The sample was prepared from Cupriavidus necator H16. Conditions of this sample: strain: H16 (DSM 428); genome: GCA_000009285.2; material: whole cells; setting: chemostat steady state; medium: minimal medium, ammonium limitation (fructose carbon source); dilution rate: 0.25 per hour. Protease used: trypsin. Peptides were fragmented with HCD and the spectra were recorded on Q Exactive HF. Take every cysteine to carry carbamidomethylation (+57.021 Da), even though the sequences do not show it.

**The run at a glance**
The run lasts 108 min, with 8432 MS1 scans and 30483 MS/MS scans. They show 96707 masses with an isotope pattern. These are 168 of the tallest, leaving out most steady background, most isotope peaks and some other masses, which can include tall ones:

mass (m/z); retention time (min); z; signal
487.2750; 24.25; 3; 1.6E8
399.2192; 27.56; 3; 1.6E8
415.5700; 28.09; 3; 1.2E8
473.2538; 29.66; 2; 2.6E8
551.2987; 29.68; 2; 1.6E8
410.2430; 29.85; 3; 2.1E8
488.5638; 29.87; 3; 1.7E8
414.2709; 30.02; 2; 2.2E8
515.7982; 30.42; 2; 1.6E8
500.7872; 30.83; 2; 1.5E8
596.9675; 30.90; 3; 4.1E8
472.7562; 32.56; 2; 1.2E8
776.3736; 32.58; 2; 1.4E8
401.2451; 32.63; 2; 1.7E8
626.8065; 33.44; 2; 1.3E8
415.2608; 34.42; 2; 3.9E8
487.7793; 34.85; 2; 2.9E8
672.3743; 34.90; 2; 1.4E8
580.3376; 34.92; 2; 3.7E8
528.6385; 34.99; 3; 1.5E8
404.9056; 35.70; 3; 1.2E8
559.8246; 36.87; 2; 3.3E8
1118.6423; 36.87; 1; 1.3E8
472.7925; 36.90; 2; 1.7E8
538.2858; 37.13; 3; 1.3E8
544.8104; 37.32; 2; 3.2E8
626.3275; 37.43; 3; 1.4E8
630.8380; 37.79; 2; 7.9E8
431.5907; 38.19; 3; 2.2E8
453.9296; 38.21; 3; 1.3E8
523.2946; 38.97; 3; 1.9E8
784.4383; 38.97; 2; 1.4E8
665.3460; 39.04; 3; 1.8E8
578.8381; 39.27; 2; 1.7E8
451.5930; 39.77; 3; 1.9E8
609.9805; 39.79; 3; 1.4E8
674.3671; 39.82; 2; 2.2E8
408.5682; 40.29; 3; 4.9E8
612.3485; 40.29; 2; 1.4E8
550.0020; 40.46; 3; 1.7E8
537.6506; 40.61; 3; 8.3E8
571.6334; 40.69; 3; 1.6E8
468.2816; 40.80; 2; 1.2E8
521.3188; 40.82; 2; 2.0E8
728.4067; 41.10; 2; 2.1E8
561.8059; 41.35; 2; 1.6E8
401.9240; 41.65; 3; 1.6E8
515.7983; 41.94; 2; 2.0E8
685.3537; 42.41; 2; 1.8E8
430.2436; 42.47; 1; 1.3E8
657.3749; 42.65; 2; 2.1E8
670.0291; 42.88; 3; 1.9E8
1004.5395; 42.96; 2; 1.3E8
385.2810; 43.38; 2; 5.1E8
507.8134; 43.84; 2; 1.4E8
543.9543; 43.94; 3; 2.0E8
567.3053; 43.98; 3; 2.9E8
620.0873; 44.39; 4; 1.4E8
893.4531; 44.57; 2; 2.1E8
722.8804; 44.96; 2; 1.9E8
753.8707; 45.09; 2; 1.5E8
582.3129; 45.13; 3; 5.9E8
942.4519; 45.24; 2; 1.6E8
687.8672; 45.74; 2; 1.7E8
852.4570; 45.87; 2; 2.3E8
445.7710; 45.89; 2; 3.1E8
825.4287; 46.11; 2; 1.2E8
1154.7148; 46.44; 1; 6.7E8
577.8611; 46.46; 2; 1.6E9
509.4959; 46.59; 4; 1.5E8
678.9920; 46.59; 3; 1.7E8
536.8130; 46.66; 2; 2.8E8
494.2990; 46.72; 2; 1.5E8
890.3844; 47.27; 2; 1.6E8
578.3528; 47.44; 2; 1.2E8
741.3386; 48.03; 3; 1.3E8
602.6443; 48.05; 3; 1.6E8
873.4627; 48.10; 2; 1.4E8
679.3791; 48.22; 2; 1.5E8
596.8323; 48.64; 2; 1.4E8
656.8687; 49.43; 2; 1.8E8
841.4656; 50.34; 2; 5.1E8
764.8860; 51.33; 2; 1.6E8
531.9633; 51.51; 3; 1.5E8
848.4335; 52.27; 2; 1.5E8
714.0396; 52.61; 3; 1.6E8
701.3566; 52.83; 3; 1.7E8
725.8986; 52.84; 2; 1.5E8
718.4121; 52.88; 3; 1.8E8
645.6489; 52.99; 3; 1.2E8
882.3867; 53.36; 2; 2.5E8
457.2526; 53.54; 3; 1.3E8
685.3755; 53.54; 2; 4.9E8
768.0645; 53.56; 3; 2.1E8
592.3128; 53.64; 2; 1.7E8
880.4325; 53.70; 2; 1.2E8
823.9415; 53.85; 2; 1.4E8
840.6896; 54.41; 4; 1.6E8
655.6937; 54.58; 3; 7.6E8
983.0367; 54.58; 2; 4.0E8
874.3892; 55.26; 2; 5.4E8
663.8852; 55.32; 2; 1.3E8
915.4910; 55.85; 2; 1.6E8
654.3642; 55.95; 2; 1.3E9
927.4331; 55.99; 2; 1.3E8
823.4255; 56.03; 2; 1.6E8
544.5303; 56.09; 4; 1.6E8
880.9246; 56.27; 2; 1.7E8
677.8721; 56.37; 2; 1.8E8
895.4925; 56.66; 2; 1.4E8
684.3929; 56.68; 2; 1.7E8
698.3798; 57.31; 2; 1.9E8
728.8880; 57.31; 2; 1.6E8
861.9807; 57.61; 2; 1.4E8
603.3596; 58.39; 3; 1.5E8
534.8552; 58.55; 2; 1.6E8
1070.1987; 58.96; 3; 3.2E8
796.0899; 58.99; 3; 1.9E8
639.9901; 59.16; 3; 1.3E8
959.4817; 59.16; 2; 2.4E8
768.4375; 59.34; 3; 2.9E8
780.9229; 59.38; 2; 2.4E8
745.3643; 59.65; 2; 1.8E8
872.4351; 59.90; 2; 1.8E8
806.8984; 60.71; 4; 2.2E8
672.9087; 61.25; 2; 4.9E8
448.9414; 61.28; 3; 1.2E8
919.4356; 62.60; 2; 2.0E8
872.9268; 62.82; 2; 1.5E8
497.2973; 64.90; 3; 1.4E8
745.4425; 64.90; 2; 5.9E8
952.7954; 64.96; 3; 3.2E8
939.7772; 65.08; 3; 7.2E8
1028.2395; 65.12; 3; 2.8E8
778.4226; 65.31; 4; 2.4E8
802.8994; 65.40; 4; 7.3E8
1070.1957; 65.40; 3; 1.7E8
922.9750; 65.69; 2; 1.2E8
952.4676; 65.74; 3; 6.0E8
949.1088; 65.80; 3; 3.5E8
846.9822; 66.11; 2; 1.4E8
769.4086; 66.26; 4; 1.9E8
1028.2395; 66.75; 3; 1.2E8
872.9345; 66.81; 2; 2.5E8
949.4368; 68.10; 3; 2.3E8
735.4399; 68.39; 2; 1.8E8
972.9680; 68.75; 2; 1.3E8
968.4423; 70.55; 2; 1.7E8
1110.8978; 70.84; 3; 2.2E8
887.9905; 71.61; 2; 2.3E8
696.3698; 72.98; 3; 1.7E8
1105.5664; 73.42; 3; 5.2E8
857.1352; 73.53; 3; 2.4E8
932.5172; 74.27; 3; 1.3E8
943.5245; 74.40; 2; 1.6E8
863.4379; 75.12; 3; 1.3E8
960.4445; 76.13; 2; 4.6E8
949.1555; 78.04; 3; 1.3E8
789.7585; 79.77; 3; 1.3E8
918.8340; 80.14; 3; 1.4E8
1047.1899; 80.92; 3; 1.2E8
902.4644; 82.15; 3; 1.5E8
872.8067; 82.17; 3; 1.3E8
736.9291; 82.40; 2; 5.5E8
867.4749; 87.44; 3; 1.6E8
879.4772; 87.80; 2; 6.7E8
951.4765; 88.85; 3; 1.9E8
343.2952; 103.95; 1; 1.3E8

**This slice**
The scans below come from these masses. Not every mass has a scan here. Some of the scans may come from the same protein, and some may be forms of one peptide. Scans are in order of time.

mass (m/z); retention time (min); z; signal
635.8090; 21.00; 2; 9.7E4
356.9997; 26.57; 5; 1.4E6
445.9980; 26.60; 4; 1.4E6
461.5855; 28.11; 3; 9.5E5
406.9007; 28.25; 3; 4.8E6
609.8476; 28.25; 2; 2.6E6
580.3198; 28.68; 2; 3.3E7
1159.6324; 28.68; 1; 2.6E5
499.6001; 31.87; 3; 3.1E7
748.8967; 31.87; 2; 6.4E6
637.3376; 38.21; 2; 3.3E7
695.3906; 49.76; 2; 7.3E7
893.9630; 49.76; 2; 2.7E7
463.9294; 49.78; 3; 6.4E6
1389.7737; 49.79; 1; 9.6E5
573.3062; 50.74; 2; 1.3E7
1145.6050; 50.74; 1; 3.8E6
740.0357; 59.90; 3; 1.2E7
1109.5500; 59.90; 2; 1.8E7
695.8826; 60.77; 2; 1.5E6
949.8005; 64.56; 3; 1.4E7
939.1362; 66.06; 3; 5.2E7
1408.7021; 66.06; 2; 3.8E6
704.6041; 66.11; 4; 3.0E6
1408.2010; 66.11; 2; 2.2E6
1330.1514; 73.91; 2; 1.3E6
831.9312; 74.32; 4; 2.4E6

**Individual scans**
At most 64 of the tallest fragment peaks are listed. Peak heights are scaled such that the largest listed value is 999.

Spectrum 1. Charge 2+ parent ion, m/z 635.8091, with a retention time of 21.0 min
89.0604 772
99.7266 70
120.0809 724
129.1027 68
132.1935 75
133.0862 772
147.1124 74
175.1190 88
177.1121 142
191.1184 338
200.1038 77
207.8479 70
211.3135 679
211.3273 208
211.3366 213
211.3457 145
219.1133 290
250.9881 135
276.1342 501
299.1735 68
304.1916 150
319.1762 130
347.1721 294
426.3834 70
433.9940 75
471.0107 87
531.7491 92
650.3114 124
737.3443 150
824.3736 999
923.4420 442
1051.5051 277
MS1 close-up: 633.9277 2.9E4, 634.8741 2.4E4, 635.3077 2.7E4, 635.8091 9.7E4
Rank 1: unidentified

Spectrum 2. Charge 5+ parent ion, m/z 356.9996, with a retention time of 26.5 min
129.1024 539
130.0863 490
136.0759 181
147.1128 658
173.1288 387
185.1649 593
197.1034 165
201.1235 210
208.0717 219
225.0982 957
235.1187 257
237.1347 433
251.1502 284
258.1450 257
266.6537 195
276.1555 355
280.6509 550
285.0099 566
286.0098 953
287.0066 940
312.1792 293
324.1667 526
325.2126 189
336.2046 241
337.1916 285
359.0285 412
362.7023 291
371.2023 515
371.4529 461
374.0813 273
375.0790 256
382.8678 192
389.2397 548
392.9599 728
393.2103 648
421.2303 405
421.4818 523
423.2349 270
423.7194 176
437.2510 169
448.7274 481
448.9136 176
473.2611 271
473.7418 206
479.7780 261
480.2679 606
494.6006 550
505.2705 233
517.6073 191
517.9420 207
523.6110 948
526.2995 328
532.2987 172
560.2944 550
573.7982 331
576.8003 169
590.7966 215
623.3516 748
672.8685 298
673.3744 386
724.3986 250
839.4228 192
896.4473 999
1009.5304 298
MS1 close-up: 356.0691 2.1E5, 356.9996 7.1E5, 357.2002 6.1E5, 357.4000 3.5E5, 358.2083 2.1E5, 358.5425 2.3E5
Rank 1: VISHVVHLGDTPHLEK
Probability: 0.99
Protein: ATP synthase gamma chain (atpG, Q0K5M6)
Peaks accounted for: 129.1024 [y1-H2O], 130.0863 [y1-NH3], 147.1128 [y1], 185.1649 [a2], 258.1450 [y2-H2O], 276.1555 [y2], 312.1792 [y5^2+], 324.1667 [int. SHV], 336.2046 [int. HVV], 362.7023 [y6^2+], 382.8678 [y10^3+], 389.2397 [y3], 423.2349 [int. SHVV], 437.2510 [b4], 448.7274 [y8^2+], 448.9136 [y12^3+], 473.2611 [int. HVVH], 494.6006 [y13^3+], 505.2705 [y9^2+], 523.6110 [y14^3+], 526.2995 [y4], 573.7982 [y10^2+], 623.3516 [y5], 672.8685 [y12^2+], 673.3744 [y12^2+ iso1], 724.3986 [y6], 839.4228 [y7], 896.4473 [y8], 1009.5304 [y9]

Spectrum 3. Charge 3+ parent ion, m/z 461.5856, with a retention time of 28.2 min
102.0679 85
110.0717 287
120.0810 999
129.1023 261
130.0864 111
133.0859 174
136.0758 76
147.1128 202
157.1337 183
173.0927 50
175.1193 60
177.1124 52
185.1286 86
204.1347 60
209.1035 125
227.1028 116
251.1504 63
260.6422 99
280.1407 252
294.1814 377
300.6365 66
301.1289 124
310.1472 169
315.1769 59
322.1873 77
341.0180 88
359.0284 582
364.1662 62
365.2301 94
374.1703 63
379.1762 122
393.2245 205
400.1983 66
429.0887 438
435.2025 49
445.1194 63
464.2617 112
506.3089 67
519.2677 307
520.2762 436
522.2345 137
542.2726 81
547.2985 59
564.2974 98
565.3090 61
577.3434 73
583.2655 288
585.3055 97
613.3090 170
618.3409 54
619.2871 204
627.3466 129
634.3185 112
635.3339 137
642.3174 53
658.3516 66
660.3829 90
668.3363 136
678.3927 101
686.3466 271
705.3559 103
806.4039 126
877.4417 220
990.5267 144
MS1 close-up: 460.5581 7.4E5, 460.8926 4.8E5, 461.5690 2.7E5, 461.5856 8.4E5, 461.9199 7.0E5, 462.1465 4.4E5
Rank 1: IAAHLATANPEFK
Probability: 0.99
Protein: ATP synthase gamma chain (atpG, Q0K5M6)
Peaks accounted for: 110.0717 [imm H], 120.0810 [imm F], 129.1023 [y1-H2O], 130.0864 [y1-NH3], 147.1128 [y1], 157.1337 [a2], 173.0927 [int. AT], 185.1286 [b2], 209.1035 [int. AH], 227.1028 [int. PE], 251.1504 [int. HL], 260.6422 [y4^2+], 280.1407 [int. AAH], 294.1814 [y2], 322.1873 [int. AHL], 365.2301 [a4], 374.1703 [int. PEF], 393.2245 [b4], 506.3089 [b5], 520.2762 [y4], 564.2974 [y10^2+], 577.3434 [b6], 634.3185 [y5], 635.3339 [y12^2+], 660.3829 [b7-H2O], 678.3927 [b7], 705.3559 [y6], 806.4039 [y7], 877.4417 [y8], 990.5267 [y9]

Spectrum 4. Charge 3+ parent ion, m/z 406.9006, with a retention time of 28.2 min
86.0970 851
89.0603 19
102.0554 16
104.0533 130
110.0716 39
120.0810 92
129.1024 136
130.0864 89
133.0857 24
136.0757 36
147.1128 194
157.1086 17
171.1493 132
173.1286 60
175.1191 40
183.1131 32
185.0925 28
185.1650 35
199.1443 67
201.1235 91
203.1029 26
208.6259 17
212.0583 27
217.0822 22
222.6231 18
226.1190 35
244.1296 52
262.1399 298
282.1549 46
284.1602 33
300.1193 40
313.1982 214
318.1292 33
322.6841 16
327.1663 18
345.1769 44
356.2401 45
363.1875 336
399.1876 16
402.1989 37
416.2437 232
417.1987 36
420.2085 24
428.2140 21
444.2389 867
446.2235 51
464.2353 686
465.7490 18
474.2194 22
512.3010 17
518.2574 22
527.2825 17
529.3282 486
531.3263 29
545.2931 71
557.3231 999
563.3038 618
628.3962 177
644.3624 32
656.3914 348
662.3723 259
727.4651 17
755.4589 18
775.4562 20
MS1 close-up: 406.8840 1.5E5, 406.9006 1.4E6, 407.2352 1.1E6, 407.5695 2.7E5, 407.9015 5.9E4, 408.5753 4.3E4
Rank 1: RVGMIVVTTDK
Probability: 0.99
Protein: ATP synthase gamma chain (atpG, Q0K5M6)
Peaks accounted for: 86.0970 [imm L/I], 104.0533 [imm M], 120.0810 [b2-NH3^2+], 129.1024 [y1-H2O], 130.0864 [y1-NH3], 147.1128 [y1], 171.1493 [int. VV-CO], 173.1286 [int. VT-CO], 183.1131 [int. VT-H2O], 185.0925 [int. TT-H2O], 199.1443 [int. VV], 201.1235 [int. VT], 203.1029 [int. TT], 217.0822 [int. TD], 222.6231 [b4^2+], 244.1296 [y2-H2O], 262.1399 [y2], 282.1549 [y5^2+], 300.1193 [int. TTD-H2O], 313.1982 [b3], 318.1292 [int. TTD], 322.6841 [y6-H2O^2+], 345.1769 [y3-H2O], 363.1875 [y3], 416.2437 [a4], 417.1987 [int. VTTD], 444.2389 [b4], 446.2235 [y4-H2O], 464.2353 [y4], 529.3282 [a5], 545.2931 [y5-H2O], 557.3231 [b5], 563.3038 [y5], 628.3962 [a6], 644.3624 [y6-H2O], 656.3914 [b6], 662.3723 [y6], 727.4651 [a7], 755.4589 [b7], 775.4562 [y7]

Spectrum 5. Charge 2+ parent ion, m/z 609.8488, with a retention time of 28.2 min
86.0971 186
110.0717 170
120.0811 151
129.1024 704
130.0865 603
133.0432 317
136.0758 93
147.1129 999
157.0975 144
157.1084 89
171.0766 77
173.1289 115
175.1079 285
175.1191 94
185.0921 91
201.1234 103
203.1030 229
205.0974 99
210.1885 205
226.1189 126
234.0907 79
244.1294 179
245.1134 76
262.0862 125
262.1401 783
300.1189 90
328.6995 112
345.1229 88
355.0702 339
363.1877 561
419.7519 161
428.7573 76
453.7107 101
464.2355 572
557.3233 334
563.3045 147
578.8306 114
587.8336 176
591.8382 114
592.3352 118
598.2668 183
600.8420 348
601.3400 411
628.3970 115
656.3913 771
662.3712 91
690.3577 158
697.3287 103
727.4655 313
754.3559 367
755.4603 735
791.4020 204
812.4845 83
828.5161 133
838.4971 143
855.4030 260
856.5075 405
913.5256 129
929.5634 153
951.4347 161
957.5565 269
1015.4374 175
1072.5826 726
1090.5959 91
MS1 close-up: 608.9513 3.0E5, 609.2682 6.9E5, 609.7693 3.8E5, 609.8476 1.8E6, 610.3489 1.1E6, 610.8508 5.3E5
The same neutral mass as scan 4, in a different charge state and at about the same time. Shared peaks include that scan's b6, b7, y1, y2, y3, y4, y5 and y6.
Rank 1: RVGMIVVTTDK
Probability: 0.99
Protein: ATP synthase gamma chain (atpG, Q0K5M6)
Peaks accounted for: 86.0971 [imm L/I], 129.1024 [y1-H2O], 130.0865 [y1-NH3], 147.1129 [y1], 157.0975 [int. VG], 173.1289 [int. VT-CO], 201.1234 [int. VT], 244.1294 [y2-H2O], 245.1134 [y2-NH3], 262.1401 [y2], 328.6995 [b6^2+], 363.1877 [y3], 419.7519 [b8-H2O^2+], 428.7573 [b8^2+], 464.2355 [y4], 557.3233 [b5], 563.3045 [y5], 600.8420 [precursor-H2O^2+], 601.3400 [precursor-NH3^2+], 628.3970 [a6], 656.3913 [b6], 662.3712 [y6], 727.4655 [a7], 755.4603 [b7], 828.5161 [a8], 838.4971 [b8-H2O], 856.5075 [b8], 929.5634 [a9], 957.5565 [b9], 1072.5826 [b10]
Probably co-isolated: TTCTGVEM[Oxidation]FR [z=2] - 175.1191 [y1], 203.1030 [b2], 598.2668 [y4], 754.3559 [y6], 855.4030 [y7], 1015.4374 [y8]

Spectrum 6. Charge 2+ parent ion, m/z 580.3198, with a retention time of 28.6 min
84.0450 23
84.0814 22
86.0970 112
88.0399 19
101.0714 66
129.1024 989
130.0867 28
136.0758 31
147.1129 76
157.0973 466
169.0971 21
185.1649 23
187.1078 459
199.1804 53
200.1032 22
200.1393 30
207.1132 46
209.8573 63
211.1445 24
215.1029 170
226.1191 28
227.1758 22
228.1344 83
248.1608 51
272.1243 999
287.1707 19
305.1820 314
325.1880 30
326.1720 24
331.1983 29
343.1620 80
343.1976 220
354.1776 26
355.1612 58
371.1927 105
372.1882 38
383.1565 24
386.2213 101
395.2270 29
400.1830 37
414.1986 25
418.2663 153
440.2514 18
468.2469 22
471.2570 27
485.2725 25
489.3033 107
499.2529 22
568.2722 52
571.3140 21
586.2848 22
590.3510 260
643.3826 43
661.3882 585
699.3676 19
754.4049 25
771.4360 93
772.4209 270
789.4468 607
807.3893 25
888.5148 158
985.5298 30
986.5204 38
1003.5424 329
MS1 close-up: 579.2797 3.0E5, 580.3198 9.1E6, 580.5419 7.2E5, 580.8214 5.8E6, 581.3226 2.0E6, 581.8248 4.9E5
Rank 1: GVDVQATAIGTK
Probability: 0.99
Protein: ATP synthase gamma chain (atpG, Q0K5M6)
Peaks accounted for: 84.0450 [imm Q-NH3], 84.0814 [imm K-NH3], 86.0970 [imm L/I], 88.0399 [imm D], 101.0714 [imm Q], 129.1024 [a2], 130.0867 [y1-NH3], 147.1129 [y1], 157.0973 [b2], 187.1078 [int. VD-CO], 200.1032 [int. QA], 200.1393 [int. VQ-CO], 215.1029 [int. VD], 228.1344 [int. VQ], 248.1608 [y2], 272.1243 [b3], 287.1707 [y3-H2O], 305.1820 [y3], 331.1983 [y7^2+], 343.1620 [int. DVQ], 343.1976 [a4], 371.1927 [b4], 372.1882 [int. QATA], 386.2213 [y8-H2O^2+], 395.2270 [y8^2+], 414.1986 [int. DVQA], 418.2663 [y4], 471.2570 [a5], 489.3033 [y5], 499.2529 [b5], 571.3140 [precursor-H2O^2+], 590.3510 [y6], 643.3826 [y7-H2O], 661.3882 [y7], 771.4360 [y8-H2O], 772.4209 [y8-NH3], 789.4468 [y8], 888.5148 [y9], 985.5298 [y10-H2O], 986.5204 [y10-NH3], 1003.5424 [y10]

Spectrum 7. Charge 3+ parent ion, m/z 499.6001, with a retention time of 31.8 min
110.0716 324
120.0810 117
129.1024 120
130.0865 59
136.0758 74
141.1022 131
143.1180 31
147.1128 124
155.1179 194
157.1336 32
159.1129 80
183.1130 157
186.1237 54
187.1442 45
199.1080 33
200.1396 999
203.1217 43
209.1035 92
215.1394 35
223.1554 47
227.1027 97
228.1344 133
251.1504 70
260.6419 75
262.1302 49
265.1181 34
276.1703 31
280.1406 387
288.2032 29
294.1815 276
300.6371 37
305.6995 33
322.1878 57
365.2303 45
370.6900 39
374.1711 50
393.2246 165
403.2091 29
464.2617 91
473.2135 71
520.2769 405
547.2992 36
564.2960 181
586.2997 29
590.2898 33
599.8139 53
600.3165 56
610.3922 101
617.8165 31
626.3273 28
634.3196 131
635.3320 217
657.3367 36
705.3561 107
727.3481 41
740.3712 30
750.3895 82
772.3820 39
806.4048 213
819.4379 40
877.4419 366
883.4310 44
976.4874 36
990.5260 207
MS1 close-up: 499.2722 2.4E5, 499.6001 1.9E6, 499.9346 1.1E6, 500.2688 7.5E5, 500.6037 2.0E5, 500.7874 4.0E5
Compared with scan 3, this peptide measures about 114.04 Da heavier. The peaks in common include scan 3's y4^2+, y5, y6, y7, y8, y9, y10^2+ and y12^2+.
Rank 1: NIAAHLATANPEFK
Probability: 0.99
Protein: ATP synthase gamma chain (atpG, Q0K5M6)
Peaks accounted for: 110.0716 [imm H], 120.0810 [imm F], 129.1024 [y1-H2O], 130.0865 [y1-NH3], 147.1128 [y1], 199.1080 [int. PE-CO], 200.1396 [a2], 209.1035 [int. AH], 223.1554 [int. HL-CO], 227.1027 [int. PE], 228.1344 [b2], 251.1504 [int. HL], 260.6419 [y4^2+], 276.1703 [y2-H2O], 280.1406 [int. AAH], 294.1815 [y2], 322.1878 [int. AHL], 374.1711 [int. PEF], 393.2246 [int. IAAH], 520.2769 [y4], 564.2960 [y10^2+], 599.8139 [y11^2+], 600.3165 [y11^2+ iso1], 626.3273 [y12-H2O^2+], 634.3196 [y5], 635.3320 [y12^2+], 705.3561 [y6], 806.4048 [y7], 877.4419 [y8], 990.5260 [y9]

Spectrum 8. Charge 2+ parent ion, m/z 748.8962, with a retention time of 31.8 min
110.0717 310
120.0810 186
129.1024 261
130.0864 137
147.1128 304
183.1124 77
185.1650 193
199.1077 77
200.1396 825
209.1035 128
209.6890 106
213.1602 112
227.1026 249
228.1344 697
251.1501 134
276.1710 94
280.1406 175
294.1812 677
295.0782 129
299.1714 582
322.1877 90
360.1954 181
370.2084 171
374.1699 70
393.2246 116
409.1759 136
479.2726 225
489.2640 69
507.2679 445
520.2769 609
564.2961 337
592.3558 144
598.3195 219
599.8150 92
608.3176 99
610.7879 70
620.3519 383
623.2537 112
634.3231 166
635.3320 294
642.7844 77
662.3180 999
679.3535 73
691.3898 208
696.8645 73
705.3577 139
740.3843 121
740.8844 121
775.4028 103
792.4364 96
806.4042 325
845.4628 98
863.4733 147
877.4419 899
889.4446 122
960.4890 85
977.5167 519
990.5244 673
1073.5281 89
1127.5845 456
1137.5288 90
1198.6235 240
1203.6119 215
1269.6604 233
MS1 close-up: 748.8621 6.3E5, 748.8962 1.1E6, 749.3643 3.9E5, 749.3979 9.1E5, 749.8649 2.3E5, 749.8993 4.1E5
Same neutral mass as scan 7, in a different charge state and at about the same time. The peaks in common include that scan's y5, y6, y7, y8, y9, y10^2+, y11^2+ and y12^2+.
Rank 1: NIAAHLATANPEFK
Probability: 0.99
Protein: ATP synthase gamma chain (atpG, Q0K5M6)
Peaks accounted for: 110.0717 [imm H], 120.0810 [imm F], 129.1024 [y1-H2O], 130.0864 [y1-NH3], 147.1128 [y1], 199.1077 [int. PE-CO], 200.1396 [a2], 209.1035 [int. AH], 227.1026 [int. PE], 228.1344 [b2], 251.1501 [int. HL], 276.1710 [y2-H2O], 280.1406 [int. AAH], 294.1812 [y2], 299.1714 [b3], 322.1877 [int. AHL], 370.2084 [b4], 374.1699 [int. PEF], 393.2246 [int. IAAH], 479.2726 [a5], 489.2640 [b10^2+], 507.2679 [b5], 520.2769 [y4], 564.2961 [y10^2+], 592.3558 [a6], 599.8150 [y11^2+], 620.3519 [b6], 634.3231 [y5], 635.3320 [y12^2+], 691.3898 [b7], 705.3577 [y6], 740.3843 [precursor-NH3^2+], 740.8844 [precursor-NH3^2+ iso1], 775.4028 [b8-NH3], 792.4364 [b8], 806.4042 [y7], 845.4628 [b9-H2O], 863.4733 [b9], 877.4419 [y8], 960.4890 [b10-NH3], 977.5167 [b10], 990.5244 [y9], 1127.5845 [y10], 1198.6235 [y11], 1203.6119 [b12], 1269.6604 [y12]

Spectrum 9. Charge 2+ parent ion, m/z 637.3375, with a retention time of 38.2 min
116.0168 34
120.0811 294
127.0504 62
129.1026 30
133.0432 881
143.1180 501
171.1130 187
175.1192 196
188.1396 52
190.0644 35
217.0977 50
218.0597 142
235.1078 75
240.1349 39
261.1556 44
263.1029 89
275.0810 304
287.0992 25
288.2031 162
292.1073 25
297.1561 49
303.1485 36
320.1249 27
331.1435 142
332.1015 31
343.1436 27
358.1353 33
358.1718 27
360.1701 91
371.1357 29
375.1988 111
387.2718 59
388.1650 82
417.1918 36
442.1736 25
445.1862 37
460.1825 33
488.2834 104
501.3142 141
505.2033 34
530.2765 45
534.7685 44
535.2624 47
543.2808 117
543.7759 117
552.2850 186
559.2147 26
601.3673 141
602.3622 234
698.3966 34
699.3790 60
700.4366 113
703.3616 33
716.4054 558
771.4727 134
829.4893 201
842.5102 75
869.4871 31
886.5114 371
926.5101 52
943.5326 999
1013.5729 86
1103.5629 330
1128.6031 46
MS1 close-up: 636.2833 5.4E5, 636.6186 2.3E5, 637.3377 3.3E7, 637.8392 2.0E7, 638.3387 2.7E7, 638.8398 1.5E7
Rank 1: GLCGGLNTNVLR
Probability: 0.99
Protein: ATP synthase gamma chain (atpG, Q0K5M6)
Peaks accounted for: 133.0432 [imm C(cam)], 143.1180 [a2], 171.1130 [b2], 175.1192 [y1], 190.0644 [int. CG-CO], 218.0597 [int. CG], 275.0810 [int. CGG], 288.2031 [y2], 303.1485 [a3], 331.1435 [b3], 360.1701 [a4], 387.2718 [y3], 388.1650 [b4], 417.1918 [a5], 445.1862 [b5], 501.3142 [y4], 543.2808 [y10-H2O^2+], 543.7759 [y10-NH3^2+], 552.2850 [y10^2+], 602.3622 [y5], 698.3966 [y6-H2O], 699.3790 [y6-NH3], 716.4054 [y6], 829.4893 [y7], 869.4871 [y8-NH3], 886.5114 [y8], 926.5101 [y9-NH3], 943.5326 [y9], 1103.5629 [y10]

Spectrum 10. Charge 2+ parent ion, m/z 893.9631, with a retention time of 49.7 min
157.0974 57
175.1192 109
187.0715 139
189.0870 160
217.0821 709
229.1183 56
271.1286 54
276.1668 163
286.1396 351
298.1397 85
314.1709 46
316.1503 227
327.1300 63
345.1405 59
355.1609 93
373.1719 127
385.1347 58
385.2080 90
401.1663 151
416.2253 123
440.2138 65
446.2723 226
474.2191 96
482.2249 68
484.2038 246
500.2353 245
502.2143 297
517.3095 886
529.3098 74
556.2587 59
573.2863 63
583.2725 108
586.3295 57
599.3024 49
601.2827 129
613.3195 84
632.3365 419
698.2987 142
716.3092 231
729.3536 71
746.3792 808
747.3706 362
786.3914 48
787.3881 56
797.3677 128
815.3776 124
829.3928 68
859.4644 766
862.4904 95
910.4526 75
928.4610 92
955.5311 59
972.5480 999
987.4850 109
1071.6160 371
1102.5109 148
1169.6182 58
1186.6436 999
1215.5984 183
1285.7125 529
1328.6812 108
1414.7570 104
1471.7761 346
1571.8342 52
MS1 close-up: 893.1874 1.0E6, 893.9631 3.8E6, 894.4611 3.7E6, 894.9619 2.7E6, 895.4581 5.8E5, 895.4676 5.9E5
Rank 1: YQAHASAAKAGVDQLTR
Probability: 0.30
Competing matches: other (prob. 0.70)
Protein: SDR family oxidoreductase (H16_A0874, Q0KDA0), if the peptide is right
Peaks accounted for: 175.1192 [y1], 276.1668 [y2], 517.3095 [y4], 632.3365 [y5], 859.4644 [y8], 910.4526 [b9-H2O], 928.4610 [b9]

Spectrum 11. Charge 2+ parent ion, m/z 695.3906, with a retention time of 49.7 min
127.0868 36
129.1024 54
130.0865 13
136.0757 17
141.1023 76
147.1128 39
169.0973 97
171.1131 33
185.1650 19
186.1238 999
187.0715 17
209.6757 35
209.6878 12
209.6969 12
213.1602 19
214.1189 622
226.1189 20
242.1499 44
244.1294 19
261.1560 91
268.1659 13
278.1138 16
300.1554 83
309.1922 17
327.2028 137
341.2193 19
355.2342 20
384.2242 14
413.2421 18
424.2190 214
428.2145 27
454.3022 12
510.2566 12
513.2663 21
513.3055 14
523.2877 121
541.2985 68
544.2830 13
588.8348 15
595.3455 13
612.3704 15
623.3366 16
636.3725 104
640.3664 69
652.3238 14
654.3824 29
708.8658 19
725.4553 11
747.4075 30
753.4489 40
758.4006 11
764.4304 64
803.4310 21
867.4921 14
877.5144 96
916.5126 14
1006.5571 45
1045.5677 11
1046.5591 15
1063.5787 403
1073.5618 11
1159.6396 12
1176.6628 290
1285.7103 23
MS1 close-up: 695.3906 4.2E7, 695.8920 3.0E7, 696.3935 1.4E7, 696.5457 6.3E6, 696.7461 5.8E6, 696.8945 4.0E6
Rank 1: NVIGELQLVYNK
Probability: 0.99
Protein: ATP synthase gamma chain (atpG, Q0K5M6)
Peaks accounted for: 129.1024 [y1-H2O], 130.0865 [y1-NH3], 136.0757 [imm Y], 147.1128 [y1], 171.1131 [int. IG], 185.1650 [int. VI-CO], 186.1238 [a2], 187.0715 [int. GE], 213.1602 [int. VI], 214.1189 [b2], 242.1499 [int. LQ], 244.1294 [y2-NH3], 261.1560 [y2], 278.1138 [int. YN], 300.1554 [int. IGE], 309.1922 [b3-H2O], 327.2028 [b3], 341.2193 [int. QLV], 355.2342 [int. LQL], 384.2242 [b4], 413.2421 [int. IGEL], 424.2190 [y3], 428.2145 [int. GELQ], 454.3022 [int. LQLV], 513.2663 [b5], 523.2877 [y4], 588.8348 [y10^2+], 636.3725 [y5], 747.4075 [y6-NH3], 764.4304 [y6], 867.4921 [b8], 877.5144 [y7], 1006.5571 [y8], 1045.5677 [y9-H2O], 1046.5591 [y9-NH3], 1063.5787 [y9], 1159.6396 [y10-NH3], 1176.6628 [y10]

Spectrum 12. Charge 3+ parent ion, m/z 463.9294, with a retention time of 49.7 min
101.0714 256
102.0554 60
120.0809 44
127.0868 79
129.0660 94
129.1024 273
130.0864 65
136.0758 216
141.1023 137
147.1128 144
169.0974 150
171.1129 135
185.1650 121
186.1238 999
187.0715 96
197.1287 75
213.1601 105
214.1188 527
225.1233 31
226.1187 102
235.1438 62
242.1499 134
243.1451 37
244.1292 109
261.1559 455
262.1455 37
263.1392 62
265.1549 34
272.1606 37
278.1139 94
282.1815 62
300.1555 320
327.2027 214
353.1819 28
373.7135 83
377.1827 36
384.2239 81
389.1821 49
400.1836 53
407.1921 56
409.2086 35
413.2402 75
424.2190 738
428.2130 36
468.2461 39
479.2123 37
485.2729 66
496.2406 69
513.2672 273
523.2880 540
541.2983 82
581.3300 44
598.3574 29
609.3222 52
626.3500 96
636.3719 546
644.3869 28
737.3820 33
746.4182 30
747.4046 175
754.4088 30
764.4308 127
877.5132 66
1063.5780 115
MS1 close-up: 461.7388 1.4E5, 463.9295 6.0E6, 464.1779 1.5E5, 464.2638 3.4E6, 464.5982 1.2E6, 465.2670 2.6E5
Same neutral mass as scan 11, at another charge and at about the same time. Recurring here: that scan's y1, y2, y3, y4, y5, y6, y7 and y9.
Rank 1: NVIGELQLVYNK
Probability: 0.99
Protein: ATP synthase gamma chain (atpG, Q0K5M6)
Peaks accounted for: 101.0714 [imm Q], 102.0554 [imm E], 129.1024 [y1-H2O], 130.0864 [y1-NH3], 136.0758 [imm Y], 147.1128 [y1], 171.1129 [int. IG], 185.1650 [int. VI-CO], 186.1238 [a2], 187.0715 [int. GE], 213.1601 [int. VI], 214.1188 [b2], 235.1438 [int. VY-CO], 242.1499 [int. LQ], 243.1451 [y2-H2O], 244.1292 [y2-NH3], 261.1559 [y2], 262.1455 [y4^2+], 263.1392 [int. VY], 278.1139 [int. YN], 300.1555 [int. IGE], 327.2027 [b3], 377.1827 [int. VYN], 384.2239 [b4], 407.1921 [y3-NH3], 413.2402 [int. IGEL], 424.2190 [y3], 428.2130 [int. GELQ], 485.2729 [a5], 496.2406 [b5-NH3], 513.2672 [b5], 523.2880 [y4], 598.3574 [a6], 609.3222 [b6-NH3], 626.3500 [b6], 636.3719 [y5], 737.3820 [b7-NH3], 747.4046 [y6-NH3], 754.4088 [b7], 764.4308 [y6], 877.5132 [y7], 1063.5780 [y9]

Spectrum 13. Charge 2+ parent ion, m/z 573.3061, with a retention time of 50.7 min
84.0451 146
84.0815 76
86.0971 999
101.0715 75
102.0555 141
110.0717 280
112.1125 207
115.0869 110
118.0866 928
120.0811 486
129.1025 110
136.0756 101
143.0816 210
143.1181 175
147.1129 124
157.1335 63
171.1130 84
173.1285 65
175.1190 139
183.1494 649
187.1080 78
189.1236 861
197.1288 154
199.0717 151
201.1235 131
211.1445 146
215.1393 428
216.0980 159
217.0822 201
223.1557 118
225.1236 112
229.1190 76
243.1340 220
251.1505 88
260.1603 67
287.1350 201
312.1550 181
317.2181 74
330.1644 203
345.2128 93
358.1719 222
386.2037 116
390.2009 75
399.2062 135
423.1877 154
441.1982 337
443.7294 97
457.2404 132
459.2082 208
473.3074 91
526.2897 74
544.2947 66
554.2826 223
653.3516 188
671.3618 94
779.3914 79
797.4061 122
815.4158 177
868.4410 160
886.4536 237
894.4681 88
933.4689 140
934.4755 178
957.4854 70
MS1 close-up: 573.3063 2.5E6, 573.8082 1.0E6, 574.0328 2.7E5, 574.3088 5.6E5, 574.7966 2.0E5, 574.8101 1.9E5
Rank 1: ELSEIVSGAAAV
Probability: 0.99
Protein: ATP synthase gamma chain (atpG, Q0K5M6)
Peaks accounted for: 84.0451 [imm E-H2O], 86.0971 [imm L/I], 102.0555 [a1], 115.0869 [int. AA-CO], 118.0866 [y1], 143.0816 [int. AA], 171.1130 [y2-H2O], 173.1285 [int. LS-CO], 187.1080 [int. VS], 189.1236 [y2], 199.0717 [int. SE-H2O], 201.1235 [int. LS], 215.1393 [a2], 216.0980 [int. SGA], 217.0822 [int. SE], 225.1236 [b2-H2O], 243.1340 [b2], 260.1603 [y3], 287.1350 [int. SGAA], 312.1550 [b3-H2O], 330.1644 [b3], 441.1982 [b4-H2O], 457.2404 [y6-H2O], 459.2082 [b4], 554.2826 [b5-H2O], 653.3516 [b6-H2O], 671.3618 [b6], 797.4061 [b8-H2O], 815.4158 [b8], 868.4410 [b9-H2O], 886.4536 [b9], 957.4854 [b10]

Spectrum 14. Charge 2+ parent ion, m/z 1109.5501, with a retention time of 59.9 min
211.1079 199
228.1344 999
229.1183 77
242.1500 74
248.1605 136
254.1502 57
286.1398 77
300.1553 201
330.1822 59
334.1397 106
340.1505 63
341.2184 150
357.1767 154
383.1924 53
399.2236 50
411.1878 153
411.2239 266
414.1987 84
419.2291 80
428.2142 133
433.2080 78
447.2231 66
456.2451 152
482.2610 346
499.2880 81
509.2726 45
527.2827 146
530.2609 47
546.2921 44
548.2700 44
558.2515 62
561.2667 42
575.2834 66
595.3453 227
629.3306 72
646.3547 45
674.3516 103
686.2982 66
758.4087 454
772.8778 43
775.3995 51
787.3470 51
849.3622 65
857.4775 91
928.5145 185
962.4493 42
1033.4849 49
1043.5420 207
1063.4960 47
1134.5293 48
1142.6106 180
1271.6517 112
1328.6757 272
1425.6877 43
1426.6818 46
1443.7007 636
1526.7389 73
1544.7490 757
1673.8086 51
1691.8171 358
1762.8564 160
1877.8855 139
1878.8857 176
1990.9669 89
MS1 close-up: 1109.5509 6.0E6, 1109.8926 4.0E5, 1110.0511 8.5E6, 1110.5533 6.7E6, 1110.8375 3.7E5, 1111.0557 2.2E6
Rank 1: VQLDAFTN[Deamidated]GEVDAVYLAYTK
Probability: 0.60
Competing matches: VQLDAFTN[Deamidated]GEVDAVYIAYTK (prob. 0.35)
The I/L forms fit the peaks equally well.
Protein: ATP synthase gamma chain (atpG, Q0K5M6)
Peaks accounted for (top candidate): 211.1079 [b2-NH3], 228.1344 [b2], 229.1183 [int. LD], 242.1500 [int. QL], 248.1605 [y2], 286.1398 [int. GEV], 300.1553 [int. LDA], 334.1397 [int. DAF], 341.2184 [b3], 357.1767 [int. QLD], 411.2239 [y3], 428.2142 [int. QLDA], 447.2231 [int. LDAF], 456.2451 [b4], 482.2610 [y4], 499.2880 [a5], 509.2726 [b5-H2O], 527.2827 [b5], 595.3453 [y5], 646.3547 [a6], 674.3516 [b6], 758.4087 [y6], 772.8778 [y14^2+], 775.3995 [b7], 857.4775 [y7], 928.5145 [y8], 1043.5420 [y9], 1142.6106 [y10], 1271.6517 [y11], 1328.6757 [y12], 1425.6877 [y13-H2O], 1426.6818 [y13-NH3], 1443.7007 [y13], 1526.7389 [y14-H2O], 1544.7490 [y14], 1673.8086 [y15-H2O], 1691.8171 [y15], 1762.8564 [y16], 1877.8855 [y17], 1878.8857 [y17 iso1], 1990.9669 [y18]

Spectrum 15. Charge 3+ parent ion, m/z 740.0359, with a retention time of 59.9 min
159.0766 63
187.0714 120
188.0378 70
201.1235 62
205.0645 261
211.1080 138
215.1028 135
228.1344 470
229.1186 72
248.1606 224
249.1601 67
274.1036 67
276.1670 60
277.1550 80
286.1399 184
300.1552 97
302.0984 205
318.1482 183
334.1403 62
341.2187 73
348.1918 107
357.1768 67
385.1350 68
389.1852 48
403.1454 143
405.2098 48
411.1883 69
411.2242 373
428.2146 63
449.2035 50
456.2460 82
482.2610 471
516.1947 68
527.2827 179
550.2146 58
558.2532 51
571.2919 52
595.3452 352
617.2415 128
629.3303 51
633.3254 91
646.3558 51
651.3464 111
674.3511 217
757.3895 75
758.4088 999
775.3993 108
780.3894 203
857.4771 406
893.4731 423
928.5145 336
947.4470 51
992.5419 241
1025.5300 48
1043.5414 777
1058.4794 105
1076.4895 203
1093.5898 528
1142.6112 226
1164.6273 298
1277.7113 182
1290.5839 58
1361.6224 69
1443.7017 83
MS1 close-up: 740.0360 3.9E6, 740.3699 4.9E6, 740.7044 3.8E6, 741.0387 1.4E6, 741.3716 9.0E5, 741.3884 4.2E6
Rank 1: VQLDAFTN[Deamidated]GEVDAVYLAYTK
Probability: 0.60
Competing matches: VQLDAFTN[Deamidated]GEVDAVYIAYTK (prob. 0.35)
The I/L forms fit the peaks equally well.
Protein: ATP synthase gamma chain (atpG, Q0K5M6)
Peaks accounted for (top candidate): 159.0766 [int. DA-CO], 187.0714 [int. DA], 201.1235 [int. LD-CO], 211.1080 [b2-NH3], 215.1028 [int. VD], 228.1344 [b2], 229.1186 [int. LD], 248.1606 [y2], 249.1601 [int. YL-CO], 274.1036 [int. TN[Deamidated]G], 277.1550 [int. YL], 286.1399 [int. GEV], 300.1552 [int. LDA], 302.0984 [int. N[Deamidated]GE], 334.1403 [int. DAF], 341.2187 [b3], 348.1918 [int. YLA], 357.1768 [int. QLD], 403.1454 [int. TN[Deamidated]GE], 411.2242 [y3], 428.2146 [int. QLDA], 449.2035 [int. DAVY], 456.2460 [b4], 482.2610 [y4], 527.2827 [b5], 595.3452 [y5], 646.3558 [a6], 674.3511 [b6], 757.3895 [b7-H2O], 758.4088 [y6], 775.3993 [b7], 857.4771 [y7], 928.5145 [y8], 947.4470 [b9], 1025.5300 [y9-H2O], 1043.5414 [y9], 1058.4794 [b10-H2O], 1076.4895 [b10], 1142.6112 [y10], 1290.5839 [b12], 1361.6224 [b13], 1443.7017 [y13]

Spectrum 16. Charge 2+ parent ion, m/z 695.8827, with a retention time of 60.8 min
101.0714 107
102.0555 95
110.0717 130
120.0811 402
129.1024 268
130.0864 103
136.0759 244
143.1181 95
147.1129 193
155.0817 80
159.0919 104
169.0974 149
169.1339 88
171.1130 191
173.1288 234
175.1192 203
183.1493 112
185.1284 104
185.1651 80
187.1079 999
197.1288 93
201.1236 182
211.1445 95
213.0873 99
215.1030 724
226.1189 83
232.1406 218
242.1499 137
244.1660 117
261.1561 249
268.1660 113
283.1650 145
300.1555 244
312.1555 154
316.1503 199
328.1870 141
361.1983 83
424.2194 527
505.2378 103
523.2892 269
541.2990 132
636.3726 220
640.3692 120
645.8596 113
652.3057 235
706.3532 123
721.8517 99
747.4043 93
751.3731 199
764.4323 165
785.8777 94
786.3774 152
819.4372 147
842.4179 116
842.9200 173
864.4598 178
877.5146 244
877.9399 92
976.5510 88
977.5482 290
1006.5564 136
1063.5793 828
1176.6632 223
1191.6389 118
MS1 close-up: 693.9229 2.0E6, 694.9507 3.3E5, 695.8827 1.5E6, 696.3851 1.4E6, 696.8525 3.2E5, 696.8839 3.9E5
Against scan 11, this peptide measures about 0.98 Da heavier. The peaks in common include that scan's y3, y4, y5, y6, y7, y8, y9 and y10. Shifted by that mass: that scan's b2 to 215.1030, b3 to 328.1870.
Rank 1: N[Deamidated]VIGELQLVYNK
Probability: 0.95
Protein: ATP synthase gamma chain (atpG, Q0K5M6)
Peaks accounted for: 101.0714 [imm Q], 102.0555 [imm E], 129.1024 [y1-H2O], 130.0864 [y1-NH3], 136.0759 [imm Y], 143.1181 [int. IG-CO], 147.1129 [y1], 171.1130 [int. IG], 187.1079 [a2], 215.1030 [b2], 242.1499 [int. LQ], 261.1561 [y2], 300.1555 [int. IGE], 328.1870 [b3], 424.2194 [y3], 523.2892 [y4], 636.3726 [y5], 747.4043 [y6-NH3], 764.4323 [y6], 877.5146 [y7], 1006.5564 [y8], 1063.5793 [y9], 1176.6632 [y10]

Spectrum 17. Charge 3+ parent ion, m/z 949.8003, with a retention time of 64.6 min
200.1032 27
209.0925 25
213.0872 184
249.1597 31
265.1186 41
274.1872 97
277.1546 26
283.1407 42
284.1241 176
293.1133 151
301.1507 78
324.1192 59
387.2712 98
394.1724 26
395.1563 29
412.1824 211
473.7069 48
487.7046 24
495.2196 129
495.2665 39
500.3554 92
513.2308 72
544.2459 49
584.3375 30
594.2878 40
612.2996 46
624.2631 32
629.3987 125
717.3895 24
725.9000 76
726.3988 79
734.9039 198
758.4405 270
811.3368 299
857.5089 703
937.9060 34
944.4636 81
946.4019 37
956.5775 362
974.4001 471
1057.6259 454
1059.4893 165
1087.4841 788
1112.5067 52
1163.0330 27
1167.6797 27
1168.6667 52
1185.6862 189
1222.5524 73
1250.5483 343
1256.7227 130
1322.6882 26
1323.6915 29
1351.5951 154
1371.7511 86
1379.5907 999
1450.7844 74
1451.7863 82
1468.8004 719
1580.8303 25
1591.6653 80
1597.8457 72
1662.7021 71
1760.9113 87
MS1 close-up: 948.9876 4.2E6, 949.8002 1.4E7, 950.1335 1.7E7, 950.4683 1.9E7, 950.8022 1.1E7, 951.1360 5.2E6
Rank 1: RAYSW[Dioxidation]DYIYEPDAQTVVEELLVR
Probability: 0.80
Competing matches: other (prob. 0.20)
Protein: ATP synthase gamma chain (atpG, Q0K5M6), if the peptide is right
Peaks accounted for: 200.1032 [int. AQ], 213.0872 [int. PD], 249.1597 [int. YI-CO], 265.1186 [int. YE-CO], 274.1872 [y2], 277.1546 [int. YI], 283.1407 [int. AQT-H2O], 284.1241 [int. PDA], 293.1133 [int. YE], 301.1507 [int. AQT], 387.2712 [y3], 412.1824 [int. PDAQ], 487.7046 [b7^2+], 500.3554 [y4], 513.2308 [int. PDAQT], 544.2459 [b8^2+], 584.3375 [y10-H2O^2+], 612.2996 [int. PDAQTV], 629.3987 [y5], 725.9000 [y13-H2O^2+], 726.3988 [y13-H2O^2+ iso1], 734.9039 [y13^2+], 758.4405 [y6], 811.3368 [b6], 857.5089 [y7], 937.9060 [b15-NH3^2+], 946.4019 [b15^2+], 956.5775 [y8], 974.4001 [b7], 1057.6259 [y9], 1059.4893 [a8], 1087.4841 [b8], 1167.6797 [y10-H2O], 1168.6667 [y10-NH3], 1185.6862 [y10], 1222.5524 [b20-NH3^2+], 1250.5483 [b9], 1256.7227 [y11], 1351.5951 [a10], 1371.7511 [y12], 1379.5907 [b10], 1450.7844 [y13-H2O], 1451.7863 [y13-NH3], 1468.8004 [y13], 1580.8303 [y14-NH3], 1591.6653 [b12], 1597.8457 [y14], 1662.7021 [b13], 1760.9113 [y15]

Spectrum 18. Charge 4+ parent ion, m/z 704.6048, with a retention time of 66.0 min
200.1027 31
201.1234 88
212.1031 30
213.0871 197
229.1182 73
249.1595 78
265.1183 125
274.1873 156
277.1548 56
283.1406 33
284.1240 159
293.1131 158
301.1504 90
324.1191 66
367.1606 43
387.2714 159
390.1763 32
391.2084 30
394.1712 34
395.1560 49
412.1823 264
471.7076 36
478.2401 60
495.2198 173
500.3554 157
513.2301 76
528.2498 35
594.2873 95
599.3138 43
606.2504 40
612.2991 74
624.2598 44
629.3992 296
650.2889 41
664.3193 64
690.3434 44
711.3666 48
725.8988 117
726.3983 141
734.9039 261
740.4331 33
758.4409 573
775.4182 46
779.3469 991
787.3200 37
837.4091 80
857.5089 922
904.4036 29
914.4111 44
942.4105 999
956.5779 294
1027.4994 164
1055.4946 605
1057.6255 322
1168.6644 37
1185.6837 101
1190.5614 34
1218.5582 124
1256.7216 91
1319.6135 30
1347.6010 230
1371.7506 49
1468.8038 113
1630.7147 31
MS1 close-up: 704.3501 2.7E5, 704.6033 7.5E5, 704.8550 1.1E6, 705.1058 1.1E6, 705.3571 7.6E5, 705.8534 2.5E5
Rank 1: RAYSWDYIYEPDAQTVVEELLVR
Probability: 0.99
Protein: ATP synthase gamma chain (atpG, Q0K5M6)
Peaks accounted for: 200.1027 [int. AQ], 201.1234 [int. TV], 213.0871 [int. PD], 229.1182 [int. VE], 249.1595 [int. YI-CO], 265.1183 [int. YE-CO], 274.1873 [y2], 277.1548 [int. YI], 283.1406 [int. AQT-H2O], 284.1240 [int. PDA], 293.1131 [int. YE], 301.1504 [int. AQT], 387.2714 [y3], 390.1763 [b6^2+], 391.2084 [b3], 412.1823 [int. PDAQ], 471.7076 [b7^2+], 478.2401 [b4], 500.3554 [y4], 513.2301 [int. PDAQT], 528.2498 [b8^2+], 612.2991 [int. PDAQTV], 629.3992 [y5], 664.3193 [b5], 725.8988 [y13-H2O^2+], 726.3983 [y13-H2O^2+ iso1], 734.9039 [y13^2+], 740.4331 [y6-H2O], 758.4409 [y6], 779.3469 [b6], 857.5089 [y7], 914.4111 [a7], 942.4105 [b7], 956.5779 [y8], 1027.4994 [a8], 1055.4946 [b8], 1057.6255 [y9], 1168.6644 [y10-NH3], 1185.6837 [y10], 1190.5614 [a9], 1218.5582 [b9], 1256.7216 [y11], 1319.6135 [a10], 1347.6010 [b10], 1371.7506 [y12], 1468.8038 [y13], 1630.7147 [b13]

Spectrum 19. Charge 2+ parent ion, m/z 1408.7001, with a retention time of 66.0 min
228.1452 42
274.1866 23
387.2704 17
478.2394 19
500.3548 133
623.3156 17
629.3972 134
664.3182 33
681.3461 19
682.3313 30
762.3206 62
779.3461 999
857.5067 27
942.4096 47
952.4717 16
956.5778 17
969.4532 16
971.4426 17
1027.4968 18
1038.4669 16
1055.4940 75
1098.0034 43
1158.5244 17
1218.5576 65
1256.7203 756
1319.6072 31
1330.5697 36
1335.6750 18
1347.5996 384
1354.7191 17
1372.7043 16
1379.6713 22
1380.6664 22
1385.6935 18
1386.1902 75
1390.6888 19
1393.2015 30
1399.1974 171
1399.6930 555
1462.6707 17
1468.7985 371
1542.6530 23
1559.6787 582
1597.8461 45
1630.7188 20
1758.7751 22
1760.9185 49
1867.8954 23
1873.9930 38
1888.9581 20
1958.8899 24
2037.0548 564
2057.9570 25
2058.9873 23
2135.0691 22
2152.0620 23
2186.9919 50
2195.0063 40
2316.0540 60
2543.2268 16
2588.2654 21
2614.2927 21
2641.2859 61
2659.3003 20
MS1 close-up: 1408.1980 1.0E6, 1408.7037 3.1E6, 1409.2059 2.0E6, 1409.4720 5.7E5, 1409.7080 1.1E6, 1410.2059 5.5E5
Rank 1: RAYSWDYIYEPDAQTVVEELLVR at M+1
Probability: 0.99
Protein: ATP synthase gamma chain (atpG, Q0K5M6)
Peaks accounted for: 228.1452 [b2], 274.1866 [y2], 387.2704 [y3], 478.2394 [b4], 500.3548 [y4], 629.3972 [y5], 664.3182 [b5], 762.3206 [b6-NH3], 779.3461 [b6], 857.5067 [y7], 942.4096 [b7], 956.5778 [y8], 971.4426 [b16-NH3^2+], 1027.4968 [a8], 1038.4669 [b8-NH3], 1055.4940 [b8], 1158.5244 [b19^2+], 1218.5576 [b9], 1256.7203 [y11], 1319.6072 [a10], 1330.5697 [b10-NH3], 1347.5996 [b10], 1354.7191 [y12-NH3], 1399.1974 [precursor-H2O^2+], 1399.6930 [precursor-NH3^2+], 1468.7985 [y13], 1542.6530 [b12-NH3], 1559.6787 [b12], 1597.8461 [y14], 1630.7188 [b13], 1758.7751 [b14], 1760.9185 [y15], 1873.9930 [y16], 1958.8899 [b16], 2037.0548 [y17], 2057.9570 [b17], 2135.0691 [y18-NH3], 2152.0620 [y18], 2186.9919 [b18], 2316.0540 [b19], 2588.2654 [y21], 2641.2859 [b22], 2659.3003 [y22]

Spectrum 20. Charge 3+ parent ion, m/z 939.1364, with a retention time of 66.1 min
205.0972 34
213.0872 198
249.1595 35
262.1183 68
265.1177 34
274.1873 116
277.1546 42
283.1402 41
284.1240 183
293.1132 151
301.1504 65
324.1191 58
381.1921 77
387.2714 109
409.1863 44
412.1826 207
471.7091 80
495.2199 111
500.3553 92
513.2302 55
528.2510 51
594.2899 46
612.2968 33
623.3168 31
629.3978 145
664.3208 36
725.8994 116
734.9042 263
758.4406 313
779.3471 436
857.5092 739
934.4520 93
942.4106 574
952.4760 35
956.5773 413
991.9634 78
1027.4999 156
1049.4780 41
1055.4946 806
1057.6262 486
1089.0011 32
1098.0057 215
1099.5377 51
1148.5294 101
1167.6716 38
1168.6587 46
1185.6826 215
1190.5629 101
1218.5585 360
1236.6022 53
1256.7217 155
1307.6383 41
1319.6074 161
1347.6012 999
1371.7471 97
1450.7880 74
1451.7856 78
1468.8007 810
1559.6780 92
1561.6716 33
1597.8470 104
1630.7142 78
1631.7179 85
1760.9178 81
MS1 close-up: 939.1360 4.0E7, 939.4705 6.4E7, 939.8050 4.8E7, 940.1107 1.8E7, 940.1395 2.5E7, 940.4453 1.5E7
The same neutral mass as scan 18, at another charge and at about the same time. Recurring here: that scan's y7, y8, y9, y10, y11, y12, y13 and y13^2+.
Rank 1: RAYSWDYIYEPDAQTVVEELLVR
Probability: 0.99
Protein: ATP synthase gamma chain (atpG, Q0K5M6)
Peaks accounted for: 213.0872 [int. PD], 249.1595 [int. YI-CO], 265.1177 [int. YE-CO], 274.1873 [y2], 277.1546 [int. YI], 283.1402 [int. AQT-H2O], 284.1240 [int. PDA], 293.1132 [int. YE], 301.1504 [int. AQT], 387.2714 [y3], 412.1826 [int. PDAQ], 471.7091 [b7^2+], 500.3553 [y4], 513.2302 [int. PDAQT], 528.2510 [b8^2+], 612.2968 [int. PDAQTV], 629.3978 [y5], 664.3208 [b5], 725.8994 [y13-H2O^2+], 734.9042 [y13^2+], 758.4406 [y6], 779.3471 [b6], 857.5092 [y7], 942.4106 [b7], 956.5773 [y8], 1027.4999 [a8], 1055.4946 [b8], 1057.6262 [y9], 1167.6716 [y10-H2O], 1168.6587 [y10-NH3], 1185.6826 [y10], 1190.5629 [a9], 1218.5585 [b9], 1256.7217 [y11], 1319.6074 [a10], 1347.6012 [b10], 1371.7471 [y12], 1450.7880 [y13-H2O], 1451.7856 [y13-NH3], 1468.8007 [y13], 1559.6780 [b12], 1597.8470 [y14], 1630.7142 [b13], 1631.7179 [b13 iso1], 1760.9178 [y15]
Probably co-isolated: GFGFITPDDGGADLFAHFSEIQGSGFK [z=3] - 205.0972 [b2], 262.1183 [b3], 409.1863 [b4], 623.3168 [b6], 952.4760 [y9], 1099.5377 [y10], 1236.6022 [y11], 1307.6383 [y12]

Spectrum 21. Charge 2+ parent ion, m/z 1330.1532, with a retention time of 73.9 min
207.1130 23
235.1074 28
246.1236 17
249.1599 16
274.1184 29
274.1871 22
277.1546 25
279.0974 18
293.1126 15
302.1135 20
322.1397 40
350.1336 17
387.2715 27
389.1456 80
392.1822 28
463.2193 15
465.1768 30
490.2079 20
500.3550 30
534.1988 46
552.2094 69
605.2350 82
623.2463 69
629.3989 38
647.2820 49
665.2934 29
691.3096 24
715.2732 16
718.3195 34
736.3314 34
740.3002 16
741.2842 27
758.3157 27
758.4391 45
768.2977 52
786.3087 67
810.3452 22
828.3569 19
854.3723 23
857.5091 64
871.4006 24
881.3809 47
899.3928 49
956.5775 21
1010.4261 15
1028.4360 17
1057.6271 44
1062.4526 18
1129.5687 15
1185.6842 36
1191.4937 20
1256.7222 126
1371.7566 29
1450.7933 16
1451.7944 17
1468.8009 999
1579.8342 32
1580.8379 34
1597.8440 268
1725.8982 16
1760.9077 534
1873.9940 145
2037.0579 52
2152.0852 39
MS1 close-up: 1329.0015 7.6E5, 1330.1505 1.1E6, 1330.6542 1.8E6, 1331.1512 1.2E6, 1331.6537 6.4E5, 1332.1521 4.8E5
Compared with scan 20, the neutral mass is about 156.10 Da lighter. Shared peaks include scan 20's y8, y9, y10, y11, y12, y13, y14 and y15. Shifted by that mass: scan 20's b6 to 623.2463 (b5 here), b7 to 786.3087 (b6 here), b8 to 899.3928 (b7 here), b9 to 1062.4526 (b8 here), b10 to 1191.4937 (b9 here).
Rank 1: AYSWDYIYEPDAQTVVEELLVR
Probability: 0.99
Protein: ATP synthase gamma chain (atpG, Q0K5M6)
Peaks accounted for: 207.1130 [a2], 235.1074 [b2], 246.1236 [int. SW-CO], 249.1599 [int. YI-CO], 274.1184 [int. SW], 274.1871 [y2], 277.1546 [int. YI], 279.0974 [int. DY], 293.1126 [int. YE], 302.1135 [int. WD], 322.1397 [b3], 387.2715 [y3], 389.1456 [int. SWD], 392.1822 [int. DYI], 465.1768 [int. WDY], 490.2079 [b4-H2O], 500.3550 [y4], 552.2094 [int. YSWD], 605.2350 [b5-H2O], 623.2463 [b5], 629.3989 [y5], 758.3157 [a6], 758.4391 [y6], 768.2977 [b6-H2O], 786.3087 [b6], 857.5091 [y7], 871.4006 [a7], 881.3809 [b7-H2O], 899.3928 [b7], 956.5775 [y8], 1057.6271 [y9], 1062.4526 [b8], 1185.6842 [y10], 1191.4937 [b9], 1256.7222 [y11], 1371.7566 [y12], 1450.7933 [y13-H2O], 1451.7944 [y13-H2O iso1], 1468.8009 [y13], 1579.8342 [y14-H2O], 1580.8379 [y14-H2O iso1], 1597.8440 [y14], 1760.9077 [y15], 1873.9940 [y16], 2037.0579 [y17], 2152.0852 [y18]

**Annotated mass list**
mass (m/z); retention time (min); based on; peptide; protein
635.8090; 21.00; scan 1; unlabelled; -
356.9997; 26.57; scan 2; VISHVVHLGDTPHLEK; atpG
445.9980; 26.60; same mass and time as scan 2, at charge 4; VISHVVHLGDTPHLEK; atpG
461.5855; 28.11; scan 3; IAAHLATANPEFK; atpG
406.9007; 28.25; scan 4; RVGMIVVTTDK; atpG
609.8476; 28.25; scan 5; RVGMIVVTTDK; atpG
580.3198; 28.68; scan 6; GVDVQATAIGTK; atpG
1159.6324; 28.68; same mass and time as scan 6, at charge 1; GVDVQATAIGTK; atpG
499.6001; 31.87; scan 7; NIAAHLATANPEFK; atpG
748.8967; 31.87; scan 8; NIAAHLATANPEFK; atpG
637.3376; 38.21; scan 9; GLCGGLNTNVLR; atpG
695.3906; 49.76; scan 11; NVIGELQLVYNK; atpG
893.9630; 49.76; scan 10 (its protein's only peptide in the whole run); YQAHASAAKAGVDQLTR (only a guess); SDR family oxidoreductase (Q0KDA0), if the peptide is right (rests on one peptide)
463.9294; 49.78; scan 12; NVIGELQLVYNK; atpG
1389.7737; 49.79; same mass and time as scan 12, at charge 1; NVIGELQLVYNK; atpG
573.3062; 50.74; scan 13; ELSEIVSGAAAV; atpG
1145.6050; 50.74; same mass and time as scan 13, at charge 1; ELSEIVSGAAAV; atpG
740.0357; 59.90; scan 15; VQLDAFTN[Deamidated]GEVDAVYLAYTK (I or L uncertain); atpG
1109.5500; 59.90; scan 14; VQLDAFTN[Deamidated]GEVDAVYLAYTK (I or L uncertain); atpG
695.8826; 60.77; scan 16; N[Deamidated]VIGELQLVYNK; atpG
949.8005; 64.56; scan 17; RAYSW[Dioxidation]DYIYEPDAQTVVEELLVR (uncertain); atpG, if the peptide is right
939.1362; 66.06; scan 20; RAYSWDYIYEPDAQTVVEELLVR; atpG
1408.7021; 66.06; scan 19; RAYSWDYIYEPDAQTVVEELLVR at M+1; atpG
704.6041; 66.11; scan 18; RAYSWDYIYEPDAQTVVEELLVR; atpG
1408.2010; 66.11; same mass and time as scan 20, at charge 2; RAYSWDYIYEPDAQTVVEELLVR; atpG
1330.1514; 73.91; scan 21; AYSWDYIYEPDAQTVVEELLVR; atpG
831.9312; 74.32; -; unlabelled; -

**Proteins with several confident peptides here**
- Scans 2, 3, 4, 5, 6, 7, 8, 9, 11, 12, 13, 14, 15, 16, 18, 19, 20 and 21: 11 peptides of ATP synthase gamma chain (atpG, Q0K5M6). These scans cover residues 51-64, 75-97, 110-121, 133-148, 155-174, 204-226, 260-271 and 280-291 of its 291 residues. Scan 17 may belong here too.